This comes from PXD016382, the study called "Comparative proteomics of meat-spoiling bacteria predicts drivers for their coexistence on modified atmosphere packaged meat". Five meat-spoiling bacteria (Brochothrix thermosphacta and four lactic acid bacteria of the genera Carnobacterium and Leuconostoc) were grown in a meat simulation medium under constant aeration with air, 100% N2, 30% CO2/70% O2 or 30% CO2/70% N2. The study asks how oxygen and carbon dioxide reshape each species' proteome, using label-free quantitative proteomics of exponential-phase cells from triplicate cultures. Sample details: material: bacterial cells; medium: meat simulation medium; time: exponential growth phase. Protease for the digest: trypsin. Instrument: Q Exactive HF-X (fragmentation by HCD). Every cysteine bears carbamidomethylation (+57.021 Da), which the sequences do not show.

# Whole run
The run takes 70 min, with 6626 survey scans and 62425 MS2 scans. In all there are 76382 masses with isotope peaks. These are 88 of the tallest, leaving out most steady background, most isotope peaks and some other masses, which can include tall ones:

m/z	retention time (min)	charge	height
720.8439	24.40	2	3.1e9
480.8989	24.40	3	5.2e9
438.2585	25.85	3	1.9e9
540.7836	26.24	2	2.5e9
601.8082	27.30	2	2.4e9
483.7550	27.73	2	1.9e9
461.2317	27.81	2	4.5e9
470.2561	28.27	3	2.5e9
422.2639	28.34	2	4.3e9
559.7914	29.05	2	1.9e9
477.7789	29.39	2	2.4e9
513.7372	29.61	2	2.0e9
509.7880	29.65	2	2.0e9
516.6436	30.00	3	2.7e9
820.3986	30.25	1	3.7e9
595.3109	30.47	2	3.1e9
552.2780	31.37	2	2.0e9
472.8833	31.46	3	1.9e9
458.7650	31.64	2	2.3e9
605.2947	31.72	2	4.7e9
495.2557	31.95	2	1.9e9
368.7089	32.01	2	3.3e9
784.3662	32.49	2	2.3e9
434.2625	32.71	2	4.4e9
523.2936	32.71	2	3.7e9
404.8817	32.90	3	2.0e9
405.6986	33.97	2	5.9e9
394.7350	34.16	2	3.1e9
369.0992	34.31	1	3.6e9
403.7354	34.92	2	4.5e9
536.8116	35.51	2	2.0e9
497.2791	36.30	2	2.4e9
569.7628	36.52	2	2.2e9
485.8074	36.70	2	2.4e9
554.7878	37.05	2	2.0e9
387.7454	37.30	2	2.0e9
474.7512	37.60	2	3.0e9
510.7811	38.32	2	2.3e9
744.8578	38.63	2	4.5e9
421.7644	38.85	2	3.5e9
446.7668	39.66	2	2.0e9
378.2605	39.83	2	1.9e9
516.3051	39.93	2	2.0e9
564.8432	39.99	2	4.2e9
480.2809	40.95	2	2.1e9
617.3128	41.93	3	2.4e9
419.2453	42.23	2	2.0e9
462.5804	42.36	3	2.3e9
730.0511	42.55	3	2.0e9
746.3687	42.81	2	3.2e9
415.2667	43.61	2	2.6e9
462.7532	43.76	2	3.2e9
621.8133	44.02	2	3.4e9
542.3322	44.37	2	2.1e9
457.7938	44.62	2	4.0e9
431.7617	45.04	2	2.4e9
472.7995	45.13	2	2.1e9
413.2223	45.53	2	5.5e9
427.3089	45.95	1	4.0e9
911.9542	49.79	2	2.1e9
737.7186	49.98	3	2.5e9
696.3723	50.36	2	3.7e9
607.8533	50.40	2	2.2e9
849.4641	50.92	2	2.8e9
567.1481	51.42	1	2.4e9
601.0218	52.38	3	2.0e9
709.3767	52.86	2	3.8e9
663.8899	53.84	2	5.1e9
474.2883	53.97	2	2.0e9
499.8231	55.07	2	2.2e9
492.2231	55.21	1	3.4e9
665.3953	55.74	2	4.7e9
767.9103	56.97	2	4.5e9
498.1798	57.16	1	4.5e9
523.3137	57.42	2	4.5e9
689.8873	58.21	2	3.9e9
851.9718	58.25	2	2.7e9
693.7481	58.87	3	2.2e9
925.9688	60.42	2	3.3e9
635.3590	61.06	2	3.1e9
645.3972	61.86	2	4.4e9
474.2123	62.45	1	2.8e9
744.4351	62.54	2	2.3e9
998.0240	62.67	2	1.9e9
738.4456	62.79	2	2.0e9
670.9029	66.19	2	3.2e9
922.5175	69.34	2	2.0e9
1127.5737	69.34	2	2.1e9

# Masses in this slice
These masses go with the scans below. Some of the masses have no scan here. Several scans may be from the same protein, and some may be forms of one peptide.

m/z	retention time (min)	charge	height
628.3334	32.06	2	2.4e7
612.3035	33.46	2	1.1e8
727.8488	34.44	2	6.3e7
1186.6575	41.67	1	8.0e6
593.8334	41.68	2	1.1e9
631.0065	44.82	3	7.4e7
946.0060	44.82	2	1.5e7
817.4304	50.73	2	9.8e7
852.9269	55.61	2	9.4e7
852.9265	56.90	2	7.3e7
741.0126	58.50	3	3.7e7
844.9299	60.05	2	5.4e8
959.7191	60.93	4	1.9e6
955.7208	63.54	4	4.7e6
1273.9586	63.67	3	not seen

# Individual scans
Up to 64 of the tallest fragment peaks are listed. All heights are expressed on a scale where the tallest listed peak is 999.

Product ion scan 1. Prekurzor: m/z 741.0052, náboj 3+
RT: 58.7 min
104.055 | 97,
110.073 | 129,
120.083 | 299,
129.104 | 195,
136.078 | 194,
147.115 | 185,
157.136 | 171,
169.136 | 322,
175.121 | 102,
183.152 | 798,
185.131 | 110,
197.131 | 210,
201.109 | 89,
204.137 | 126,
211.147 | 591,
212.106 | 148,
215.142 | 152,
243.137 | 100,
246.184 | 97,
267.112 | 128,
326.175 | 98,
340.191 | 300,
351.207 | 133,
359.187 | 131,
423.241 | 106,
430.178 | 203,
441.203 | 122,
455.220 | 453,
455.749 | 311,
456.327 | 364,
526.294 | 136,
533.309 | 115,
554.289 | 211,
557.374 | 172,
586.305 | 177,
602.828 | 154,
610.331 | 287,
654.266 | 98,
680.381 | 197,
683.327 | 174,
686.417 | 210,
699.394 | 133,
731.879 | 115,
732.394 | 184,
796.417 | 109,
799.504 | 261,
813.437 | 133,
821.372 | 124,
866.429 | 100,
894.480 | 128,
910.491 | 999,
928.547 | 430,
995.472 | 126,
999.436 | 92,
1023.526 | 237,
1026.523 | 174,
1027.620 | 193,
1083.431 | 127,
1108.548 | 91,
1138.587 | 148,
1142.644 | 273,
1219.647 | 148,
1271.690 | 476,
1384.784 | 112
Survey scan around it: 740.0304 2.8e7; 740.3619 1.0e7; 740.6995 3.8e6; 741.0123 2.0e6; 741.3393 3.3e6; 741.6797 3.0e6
Leading candidate: EHYPFFM[+15.9949]DPMPNLYFTR (90%)
Protein: Arginine deiminase (arcA, A0AAW9JM70)
Matched peaks: 104.055 Imm-M, 110.073 Imm-H, 120.083 Imm-F, 136.078 Imm-Y, 175.121 y1, 267.112 b2, 423.241 y3, 430.178 b3, 455.749 y7^2, 586.305 y4, 654.266 int(PFFM[+15.9949]D), 699.394 y5, 796.417 y6-NH3, 813.437 y6, 821.372 b6, 910.491 y7, 1023.526 y8-H2O, 1083.431 b8, 1138.587 y9

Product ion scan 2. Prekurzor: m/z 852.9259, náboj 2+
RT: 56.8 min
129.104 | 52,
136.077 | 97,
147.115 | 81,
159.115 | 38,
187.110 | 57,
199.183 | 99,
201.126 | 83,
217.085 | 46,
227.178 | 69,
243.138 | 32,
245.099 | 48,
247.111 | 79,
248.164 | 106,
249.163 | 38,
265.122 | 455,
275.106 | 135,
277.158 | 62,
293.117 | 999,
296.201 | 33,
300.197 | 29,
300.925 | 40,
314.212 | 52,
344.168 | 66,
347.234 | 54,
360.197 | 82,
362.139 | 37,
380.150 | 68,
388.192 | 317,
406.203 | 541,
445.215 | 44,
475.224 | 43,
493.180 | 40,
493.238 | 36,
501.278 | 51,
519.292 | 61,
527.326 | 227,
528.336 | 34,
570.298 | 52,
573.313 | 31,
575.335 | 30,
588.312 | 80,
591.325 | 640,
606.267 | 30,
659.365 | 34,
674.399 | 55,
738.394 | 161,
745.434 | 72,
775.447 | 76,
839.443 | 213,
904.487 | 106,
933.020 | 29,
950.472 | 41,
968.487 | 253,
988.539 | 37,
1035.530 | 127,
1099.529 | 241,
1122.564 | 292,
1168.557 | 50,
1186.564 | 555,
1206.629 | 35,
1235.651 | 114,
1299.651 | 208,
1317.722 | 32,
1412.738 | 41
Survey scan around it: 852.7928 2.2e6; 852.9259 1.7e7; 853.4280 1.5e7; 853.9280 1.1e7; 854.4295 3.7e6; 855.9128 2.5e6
Leading candidate: EYLLSMETFPM[+15.9949]VTK (99%)
Protein: Arginine deiminase (arcA, A0AAW9JM70)
Matched peaks: 129.104 y1-H2O, 136.077 Imm-Y, 147.115 y1, 199.183 int(LL-CO), 201.126 int(LS), 227.178 int(LL), 245.099 int(PM[+15.9949]), 248.164 y2, 249.163 int(YL-CO), 265.122 a2, 275.106 b2-H2O, 277.158 int(YL), 293.117 b2, 296.201 int(LLS-H2O), 314.212 int(LLS), 344.168 int(PM[+15.9949]V), 347.234 y3, 388.192 b3-H2O, 406.203 b3, 445.215 int(PM[+15.9949]VT), 475.224 int(ETFP), 501.278 b4-H2O, 519.292 b4, 527.326 y5-CH4SO, 573.313 y5-H2O, 588.312 b5-H2O, 591.325 y5, 674.399 y6-CH4SO, 738.394 y6, 775.447 y7-CH4SO, 839.443 y7, 904.487 y8-CH4SO, 950.472 y8-H2O, 968.487 y8, 1035.530 y9-CH4SO, 1099.529 y9, 1122.564 y10-CH4SO, 1168.557 y10-H2O, 1186.564 y10, 1235.651 y11-CH4SO, 1299.651 y11, 1412.738 y12

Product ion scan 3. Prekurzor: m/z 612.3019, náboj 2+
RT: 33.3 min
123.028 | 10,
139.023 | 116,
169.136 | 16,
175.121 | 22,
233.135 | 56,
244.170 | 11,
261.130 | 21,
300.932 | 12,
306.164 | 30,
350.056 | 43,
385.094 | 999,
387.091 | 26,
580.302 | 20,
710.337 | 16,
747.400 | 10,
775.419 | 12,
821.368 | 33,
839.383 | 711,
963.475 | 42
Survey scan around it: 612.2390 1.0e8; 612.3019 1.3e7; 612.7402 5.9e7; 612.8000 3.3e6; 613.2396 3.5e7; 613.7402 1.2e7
Leading candidate: M[+15.9949]LSESEISSPK (90%)
Protein: Arginine deiminase (arcA, A0AAW9JM70)
Matched peaks: 233.135 a2, 244.170 y2, 261.130 b2, 747.400 y7, 963.475 y9

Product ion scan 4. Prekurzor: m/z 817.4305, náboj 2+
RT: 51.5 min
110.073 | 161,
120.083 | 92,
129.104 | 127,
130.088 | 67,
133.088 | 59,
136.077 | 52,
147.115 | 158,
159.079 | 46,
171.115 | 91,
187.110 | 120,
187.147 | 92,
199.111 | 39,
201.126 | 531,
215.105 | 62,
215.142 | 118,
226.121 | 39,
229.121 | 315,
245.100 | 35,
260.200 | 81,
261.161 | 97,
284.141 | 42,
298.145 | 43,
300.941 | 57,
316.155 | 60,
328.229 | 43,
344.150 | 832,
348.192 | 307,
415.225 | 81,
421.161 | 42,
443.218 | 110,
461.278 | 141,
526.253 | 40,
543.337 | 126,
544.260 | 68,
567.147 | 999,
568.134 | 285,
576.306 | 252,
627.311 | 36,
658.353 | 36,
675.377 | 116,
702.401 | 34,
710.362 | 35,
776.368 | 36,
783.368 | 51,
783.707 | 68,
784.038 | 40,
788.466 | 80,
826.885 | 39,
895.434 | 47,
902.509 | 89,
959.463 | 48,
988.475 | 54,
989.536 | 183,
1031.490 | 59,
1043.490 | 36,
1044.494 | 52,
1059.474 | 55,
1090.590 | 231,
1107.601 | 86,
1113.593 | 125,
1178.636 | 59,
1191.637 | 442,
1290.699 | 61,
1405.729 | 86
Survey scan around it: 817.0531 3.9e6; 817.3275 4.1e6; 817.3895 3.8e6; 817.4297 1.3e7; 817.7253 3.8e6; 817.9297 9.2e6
Leading candidate: DIDVTTSNLVDISNK (99%)
Protein: Arginine deiminase (arcA, A0AAW9JM70)
Matched peaks: 129.104 y1-H2O, 130.088 y1-NH3, 147.115 y1, 187.110 int(DV-CO), 201.126 a2, 215.105 int(DV), 229.121 b2, 261.161 y2, 316.155 a3, 344.150 b3, 348.192 y3, 415.225 a4, 443.218 b4, 461.278 y4, 526.253 b5-H2O, 576.306 y5, 627.311 b6-H2O, 658.353 y6-NH3, 675.377 y6, 788.466 y7, 902.509 y8, 989.536 y9, 1090.590 y10, 1191.637 y11, 1290.699 y12, 1405.729 y13

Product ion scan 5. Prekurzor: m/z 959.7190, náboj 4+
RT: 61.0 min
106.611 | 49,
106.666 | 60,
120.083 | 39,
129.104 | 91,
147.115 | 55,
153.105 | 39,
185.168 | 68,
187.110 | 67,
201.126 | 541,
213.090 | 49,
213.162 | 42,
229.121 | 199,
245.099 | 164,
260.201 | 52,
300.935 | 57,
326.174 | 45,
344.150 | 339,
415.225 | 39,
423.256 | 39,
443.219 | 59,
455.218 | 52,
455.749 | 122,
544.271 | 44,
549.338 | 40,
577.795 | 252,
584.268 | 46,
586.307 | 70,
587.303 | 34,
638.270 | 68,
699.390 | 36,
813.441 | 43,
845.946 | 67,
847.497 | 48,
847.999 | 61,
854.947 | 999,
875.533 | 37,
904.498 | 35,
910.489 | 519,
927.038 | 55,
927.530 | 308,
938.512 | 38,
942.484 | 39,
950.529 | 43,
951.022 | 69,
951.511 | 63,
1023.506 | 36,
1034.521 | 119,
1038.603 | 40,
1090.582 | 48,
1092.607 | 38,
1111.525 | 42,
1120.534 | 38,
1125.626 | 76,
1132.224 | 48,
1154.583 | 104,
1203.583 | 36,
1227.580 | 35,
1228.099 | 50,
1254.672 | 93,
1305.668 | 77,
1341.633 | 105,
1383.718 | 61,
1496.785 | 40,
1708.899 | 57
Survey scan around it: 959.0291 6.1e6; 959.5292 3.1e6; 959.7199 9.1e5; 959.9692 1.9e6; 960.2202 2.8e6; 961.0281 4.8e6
Against scan 1, this peptide measures about 1614.85 Da heavier. Recurring here: that scan's y4, y5, y6, y7 and y7^2.
Leading candidate: DIDVTTSNLVDISNKEHYPFFMDPM[+15.9949]PNLYFTR (90%)
Protein: Arginine deiminase (arcA, A0AAW9JM70)
Matched peaks: 120.083 Imm-F, 201.126 a2, 229.121 b2, 344.150 b3, 415.225 a4, 443.219 b4, 455.749 y7^2, 544.271 b5, 577.795 y9^2, 586.307 y4, 638.270 int(PFFMD), 699.390 y5, 813.441 y6, 910.489 y7, 1090.582 y9-CH4SO, 1154.583 y9, 1341.633 b23^2

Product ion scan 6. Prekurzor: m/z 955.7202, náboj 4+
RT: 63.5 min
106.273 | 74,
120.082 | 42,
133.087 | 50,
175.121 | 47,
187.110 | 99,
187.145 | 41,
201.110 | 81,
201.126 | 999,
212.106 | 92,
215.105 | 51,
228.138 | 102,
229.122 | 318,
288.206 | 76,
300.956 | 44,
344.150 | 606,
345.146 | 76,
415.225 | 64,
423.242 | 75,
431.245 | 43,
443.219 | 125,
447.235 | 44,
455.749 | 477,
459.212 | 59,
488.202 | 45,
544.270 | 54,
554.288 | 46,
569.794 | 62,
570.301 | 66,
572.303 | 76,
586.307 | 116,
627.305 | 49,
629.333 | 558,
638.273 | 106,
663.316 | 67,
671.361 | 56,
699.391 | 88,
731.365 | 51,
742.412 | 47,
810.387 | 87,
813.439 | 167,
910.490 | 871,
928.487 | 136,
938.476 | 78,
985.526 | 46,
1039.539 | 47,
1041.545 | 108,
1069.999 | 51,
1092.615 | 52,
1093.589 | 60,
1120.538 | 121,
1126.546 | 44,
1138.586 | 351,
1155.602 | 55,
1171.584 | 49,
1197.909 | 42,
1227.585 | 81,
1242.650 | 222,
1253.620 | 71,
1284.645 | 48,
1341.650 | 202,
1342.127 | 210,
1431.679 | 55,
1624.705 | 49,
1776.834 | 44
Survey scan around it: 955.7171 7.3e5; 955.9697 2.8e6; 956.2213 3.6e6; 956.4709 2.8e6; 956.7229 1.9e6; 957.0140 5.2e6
Against scan 5, this peptide measures about 16.00 Da lighter. The peaks in common include scan 5's b4, b5, b23^2, y4, y5, y6, y7 and y7^2. Moved by the same mass, divided by the ion's charge: scan 5's y9 to 1138.586, y9^2 to 569.794.
Leading candidate: DIDVTTSNLVDISNKEHYPFFMDPMPNLYFTR (90%)
Protein: Arginine deiminase (arcA, A0AAW9JM70)
Matched peaks: 120.082 Imm-F, 175.121 y1, 187.110 int(DV-CO), 201.126 a2, 212.106 int(PN), 215.105 int(DV), 228.138 int(NL), 229.122 b2, 344.150 b3, 415.225 a4, 423.242 y3, 443.219 b4, 447.235 y7-NH3^2, 455.749 y7^2, 544.270 b5, 569.794 y9^2, 570.301 y9^2 iso1, 586.307 y4, 627.305 y10^2, 638.273 int(PFFMD), 699.391 y5, 813.439 y6, 910.490 y7, 1041.545 y8, 1126.546 y28^3, 1138.586 y9, 1197.909 y30^3, 1253.620 y10, 1341.650 b23^2

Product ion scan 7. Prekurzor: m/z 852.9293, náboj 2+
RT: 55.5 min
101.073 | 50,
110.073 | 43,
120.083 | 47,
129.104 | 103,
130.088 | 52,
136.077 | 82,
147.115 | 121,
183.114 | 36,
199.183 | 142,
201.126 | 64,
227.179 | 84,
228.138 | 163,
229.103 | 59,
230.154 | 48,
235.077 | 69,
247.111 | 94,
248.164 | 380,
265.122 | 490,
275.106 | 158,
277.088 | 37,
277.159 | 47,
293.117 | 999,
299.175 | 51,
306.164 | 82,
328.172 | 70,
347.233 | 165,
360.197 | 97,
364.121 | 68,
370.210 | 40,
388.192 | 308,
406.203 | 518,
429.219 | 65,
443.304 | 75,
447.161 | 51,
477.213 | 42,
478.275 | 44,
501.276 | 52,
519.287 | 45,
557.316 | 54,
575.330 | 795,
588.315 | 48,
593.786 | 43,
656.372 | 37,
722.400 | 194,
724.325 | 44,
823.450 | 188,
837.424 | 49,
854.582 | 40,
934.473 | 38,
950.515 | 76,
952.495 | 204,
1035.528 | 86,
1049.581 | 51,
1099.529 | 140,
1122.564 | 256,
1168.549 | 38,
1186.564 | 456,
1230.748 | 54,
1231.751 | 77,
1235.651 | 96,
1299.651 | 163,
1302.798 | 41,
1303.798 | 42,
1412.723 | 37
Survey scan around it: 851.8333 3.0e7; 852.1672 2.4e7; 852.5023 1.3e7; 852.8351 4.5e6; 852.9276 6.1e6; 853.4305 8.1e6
The same precursor as scan 2. A modification may sit on another residue here, which would move the fragments between the two sites. The peaks in common include scan 2's b4, y1, y2, y3, y9, y10, y11 and y12.
Leading candidate: EYLLSM[+15.9949]ETFPMVTK (99%)
Protein: Arginine deiminase (arcA, A0AAW9JM70)
Matched peaks: 120.083 Imm-F, 129.104 y1-H2O, 130.088 y1-NH3, 136.077 Imm-Y, 147.115 y1, 183.114 int(LS-H2O), 199.183 int(LL-CO), 201.126 int(LS), 227.179 int(LL), 229.103 int(PM), 230.154 y2-H2O, 235.077 int(SM[+15.9949]), 248.164 y2, 265.122 a2, 275.106 b2-H2O, 277.088 int(M[+15.9949]E), 277.159 int(YL), 293.117 b2, 328.172 int(PMV), 347.233 y3, 364.121 int(SM[+15.9949]E), 388.192 b3-H2O, 406.203 b3, 429.219 int(PMVT), 478.275 y4, 501.276 b4-H2O, 519.287 b4, 557.316 y5-H2O, 575.330 y5, 588.315 b5-H2O, 593.786 y10^2, 722.400 y6, 823.450 y7, 952.495 y8, 1035.528 y9-CH4SO, 1099.529 y9, 1122.564 y10-CH4SO, 1168.549 y10-H2O, 1186.564 y10, 1235.651 y11-CH4SO, 1299.651 y11, 1412.723 y12

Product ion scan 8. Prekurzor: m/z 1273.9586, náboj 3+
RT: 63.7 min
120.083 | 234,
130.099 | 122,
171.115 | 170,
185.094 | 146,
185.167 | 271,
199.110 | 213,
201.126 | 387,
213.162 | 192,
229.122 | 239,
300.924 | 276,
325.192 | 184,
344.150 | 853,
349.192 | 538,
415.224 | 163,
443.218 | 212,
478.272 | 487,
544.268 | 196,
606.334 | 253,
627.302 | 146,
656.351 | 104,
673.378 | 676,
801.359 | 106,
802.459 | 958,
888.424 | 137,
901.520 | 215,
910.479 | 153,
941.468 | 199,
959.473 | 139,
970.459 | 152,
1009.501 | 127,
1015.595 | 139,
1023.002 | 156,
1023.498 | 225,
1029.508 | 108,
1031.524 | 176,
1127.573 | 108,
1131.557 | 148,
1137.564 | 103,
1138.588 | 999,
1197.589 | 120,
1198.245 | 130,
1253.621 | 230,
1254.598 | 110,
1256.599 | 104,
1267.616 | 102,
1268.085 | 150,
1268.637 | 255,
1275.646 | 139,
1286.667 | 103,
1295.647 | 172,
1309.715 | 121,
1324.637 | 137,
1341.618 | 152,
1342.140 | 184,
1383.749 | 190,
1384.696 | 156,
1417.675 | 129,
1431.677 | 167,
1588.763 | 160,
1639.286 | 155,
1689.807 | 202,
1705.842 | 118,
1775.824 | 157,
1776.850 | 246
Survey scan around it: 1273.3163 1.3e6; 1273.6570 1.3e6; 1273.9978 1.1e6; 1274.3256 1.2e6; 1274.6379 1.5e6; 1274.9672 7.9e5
The same neutral mass as scan 6, in a different charge state and at about the same time. Shared peaks include scan 6's b2, b3, b4, b5, y7, y9, y10 and y10^2.
Leading candidate: DIDVTTSNLVDISNKEHYPFFMDPMPNLYFTR (90%)
Protein: Arginine deiminase (arcA, A0AAW9JM70)
Matched peaks: 120.083 Imm-F, 201.126 a2, 229.122 b2, 325.192 int(PNL), 344.150 b3, 415.224 a4, 443.218 b4, 544.268 b5, 627.302 y10^2, 888.424 y14^2, 910.479 y7, 941.468 b17^2, 959.473 b9, 1023.002 b18^2, 1023.498 y8-H2O, 1138.588 y9, 1253.621 y10, 1267.616 y20^2, 1268.637 b12-H2O, 1286.667 b12, 1341.618 b23^2, 1775.824 y14

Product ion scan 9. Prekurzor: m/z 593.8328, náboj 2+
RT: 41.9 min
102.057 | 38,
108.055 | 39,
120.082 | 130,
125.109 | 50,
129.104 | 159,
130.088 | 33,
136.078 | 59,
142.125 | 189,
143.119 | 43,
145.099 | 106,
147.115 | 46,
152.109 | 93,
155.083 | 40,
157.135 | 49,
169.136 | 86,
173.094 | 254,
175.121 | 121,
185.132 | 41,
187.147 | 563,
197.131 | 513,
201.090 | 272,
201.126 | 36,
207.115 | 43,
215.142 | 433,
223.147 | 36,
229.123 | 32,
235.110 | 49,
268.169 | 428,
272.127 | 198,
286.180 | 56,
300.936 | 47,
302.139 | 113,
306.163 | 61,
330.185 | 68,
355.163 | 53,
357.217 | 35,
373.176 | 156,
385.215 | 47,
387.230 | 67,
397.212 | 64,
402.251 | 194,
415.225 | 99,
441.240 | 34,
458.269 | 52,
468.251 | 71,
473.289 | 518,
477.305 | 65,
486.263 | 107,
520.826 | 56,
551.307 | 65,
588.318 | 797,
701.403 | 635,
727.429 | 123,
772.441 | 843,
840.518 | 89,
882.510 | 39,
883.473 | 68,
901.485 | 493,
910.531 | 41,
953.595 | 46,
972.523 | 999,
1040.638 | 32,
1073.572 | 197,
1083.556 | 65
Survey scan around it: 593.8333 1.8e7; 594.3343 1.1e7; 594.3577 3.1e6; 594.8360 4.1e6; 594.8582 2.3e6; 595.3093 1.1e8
Leading candidate: LTAEAIDAGGIR (99%)
Protein: Arginine deiminase (arcA, A0AAW9JM70)
Matched peaks: 102.057 Imm-E, 145.099 int(TA-CO), 155.083 int(TA-H2O), 157.135 int(AI-CO), 173.094 int(TA), 175.121 y1, 185.132 int(AI), 187.147 a2, 197.131 b2-H2O, 201.090 int(AE), 201.126 int(ID-CO), 215.142 b2, 229.123 int(ID), 268.169 b3-H2O, 272.127 int(AEA), 286.180 b3, 302.139 int(TAE), 373.176 int(TAEA), 385.215 int(AEAI), 387.230 a4, 397.212 b4-H2O, 402.251 y4, 415.225 b4, 458.269 a5, 468.251 b5-H2O, 473.289 y5, 486.263 b5, 588.318 y6, 701.403 y7, 772.441 y8, 883.473 y9-H2O, 901.485 y9, 972.523 y10, 1073.572 y11

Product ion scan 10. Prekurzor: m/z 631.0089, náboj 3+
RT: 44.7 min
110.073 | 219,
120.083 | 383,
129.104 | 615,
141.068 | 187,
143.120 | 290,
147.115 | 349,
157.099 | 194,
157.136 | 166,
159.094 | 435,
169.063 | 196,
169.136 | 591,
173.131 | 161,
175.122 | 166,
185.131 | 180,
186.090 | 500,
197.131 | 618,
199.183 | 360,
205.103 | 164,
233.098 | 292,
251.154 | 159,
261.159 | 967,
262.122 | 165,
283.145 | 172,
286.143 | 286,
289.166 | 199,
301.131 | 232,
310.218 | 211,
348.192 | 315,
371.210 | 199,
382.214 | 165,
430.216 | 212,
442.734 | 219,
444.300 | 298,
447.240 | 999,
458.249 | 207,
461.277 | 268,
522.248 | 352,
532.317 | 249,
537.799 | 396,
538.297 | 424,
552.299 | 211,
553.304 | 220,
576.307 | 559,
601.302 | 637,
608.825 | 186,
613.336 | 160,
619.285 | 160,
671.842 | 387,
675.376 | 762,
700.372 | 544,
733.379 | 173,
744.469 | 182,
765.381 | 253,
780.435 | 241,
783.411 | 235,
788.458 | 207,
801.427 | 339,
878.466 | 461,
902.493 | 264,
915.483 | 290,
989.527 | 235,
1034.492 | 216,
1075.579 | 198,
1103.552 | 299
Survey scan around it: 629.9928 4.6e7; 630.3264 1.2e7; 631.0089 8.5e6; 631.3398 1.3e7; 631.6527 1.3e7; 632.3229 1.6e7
Relative to scan 4, this peptide measures about 257.16 Da heavier. Shared peaks include that scan's y1, y2, y3, y4, y5, y6 and y7. Shifted by that mass: scan 4's b3 to 601.302 (b5 here), b4 to 700.372 (b6 here).
Leading candidate: TRDIDVTTSNLVDISNK (99%)
Protein: Arginine deiminase (arcA, A0AAW9JM70)
Matched peaks: 129.104 y1-H2O, 147.115 y1, 261.159 y2, 348.192 y3, 442.734 b8-H2O^2, 461.277 y4, 576.307 y5, 601.302 b5, 608.825 b11^2, 675.376 y6, 700.372 b6, 783.411 b7-H2O, 788.458 y7, 801.427 b7, 1103.552 b10

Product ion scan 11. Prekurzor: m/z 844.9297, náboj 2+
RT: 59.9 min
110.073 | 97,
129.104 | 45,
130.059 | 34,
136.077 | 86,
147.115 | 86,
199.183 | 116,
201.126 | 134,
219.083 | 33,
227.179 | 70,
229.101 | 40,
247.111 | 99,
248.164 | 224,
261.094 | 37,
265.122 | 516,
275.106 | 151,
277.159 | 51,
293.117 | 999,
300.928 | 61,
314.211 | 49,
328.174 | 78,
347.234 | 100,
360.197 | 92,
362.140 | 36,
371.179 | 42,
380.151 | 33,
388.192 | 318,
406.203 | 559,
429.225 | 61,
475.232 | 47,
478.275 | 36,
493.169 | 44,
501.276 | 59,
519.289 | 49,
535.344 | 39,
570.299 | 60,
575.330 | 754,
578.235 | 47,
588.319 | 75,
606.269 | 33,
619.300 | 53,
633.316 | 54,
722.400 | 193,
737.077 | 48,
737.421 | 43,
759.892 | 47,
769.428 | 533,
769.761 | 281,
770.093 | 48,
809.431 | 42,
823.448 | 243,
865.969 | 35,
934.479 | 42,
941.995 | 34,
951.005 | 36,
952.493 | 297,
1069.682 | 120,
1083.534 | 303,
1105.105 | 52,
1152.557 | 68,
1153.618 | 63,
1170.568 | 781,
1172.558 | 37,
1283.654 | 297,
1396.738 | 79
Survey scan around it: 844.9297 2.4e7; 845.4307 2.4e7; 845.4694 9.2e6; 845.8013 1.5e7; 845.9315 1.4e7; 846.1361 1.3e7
Compared with scan 2, this peptide measures about 15.99 Da lighter. Recurring here: scan 2's b2, b3, b4, y1, y2 and y3. Shifted by that mass: that scan's y5 to 575.330, y6 to 722.400, y7 to 823.448, y8 to 952.493, y9 to 1083.534.
Leading candidate: EYLLSMETFPMVTK (99%)
Protein: Arginine deiminase (arcA, A0AAW9JM70)
Matched peaks: 129.104 y1-H2O, 136.077 Imm-Y, 147.115 y1, 199.183 int(LL-CO), 201.126 int(LS), 219.083 int(SM), 227.179 int(LL), 248.164 y2, 261.094 int(ME), 265.122 a2, 275.106 b2-H2O, 277.159 int(YL), 293.117 b2, 314.211 int(LLS), 328.174 int(PMV), 347.234 y3, 362.140 int(MET), 388.192 b3-H2O, 406.203 b3, 429.225 int(PMVT), 478.275 y4, 501.276 b4-H2O, 519.289 b4, 575.330 y5, 722.400 y6, 823.448 y7, 934.479 y8-H2O, 952.493 y8, 1083.534 y9, 1152.557 y10-H2O, 1170.568 y10, 1283.654 y11, 1396.738 y12

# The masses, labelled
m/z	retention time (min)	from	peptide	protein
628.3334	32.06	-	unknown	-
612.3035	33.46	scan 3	M[+15.9949]LSESEISSPK	arcA
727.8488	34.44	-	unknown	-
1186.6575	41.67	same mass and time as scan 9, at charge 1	LTAEAIDAGGIR	arcA
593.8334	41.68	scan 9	LTAEAIDAGGIR	arcA
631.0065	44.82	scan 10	TRDIDVTTSNLVDISNK	arcA
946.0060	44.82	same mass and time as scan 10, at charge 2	TRDIDVTTSNLVDISNK	arcA
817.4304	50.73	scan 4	DIDVTTSNLVDISNK	arcA
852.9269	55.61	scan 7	EYLLSM[+15.9949]ETFPMVTK	arcA
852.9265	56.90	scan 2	EYLLSMETFPM[+15.9949]VTK	arcA
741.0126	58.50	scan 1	EHYPFFM[+15.9949]DPMPNLYFTR	arcA
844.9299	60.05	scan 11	EYLLSMETFPMVTK	arcA
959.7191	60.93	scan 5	DIDVTTSNLVDISNKEHYPFFMDPM[+15.9949]PNLYFTR	arcA
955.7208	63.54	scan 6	DIDVTTSNLVDISNKEHYPFFMDPMPNLYFTR	arcA
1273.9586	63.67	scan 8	DIDVTTSNLVDISNKEHYPFFMDPMPNLYFTR	arcA

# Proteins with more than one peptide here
- Scans 1, 2, 3, 4, 5, 6, 7, 8, 9, 10 and 11: 7 peptides of Arginine deiminase (arcA, A0AAW9JM70). These scans cover residues 72-83, 90-100, 107-120 and 127-160 of its 412 residues.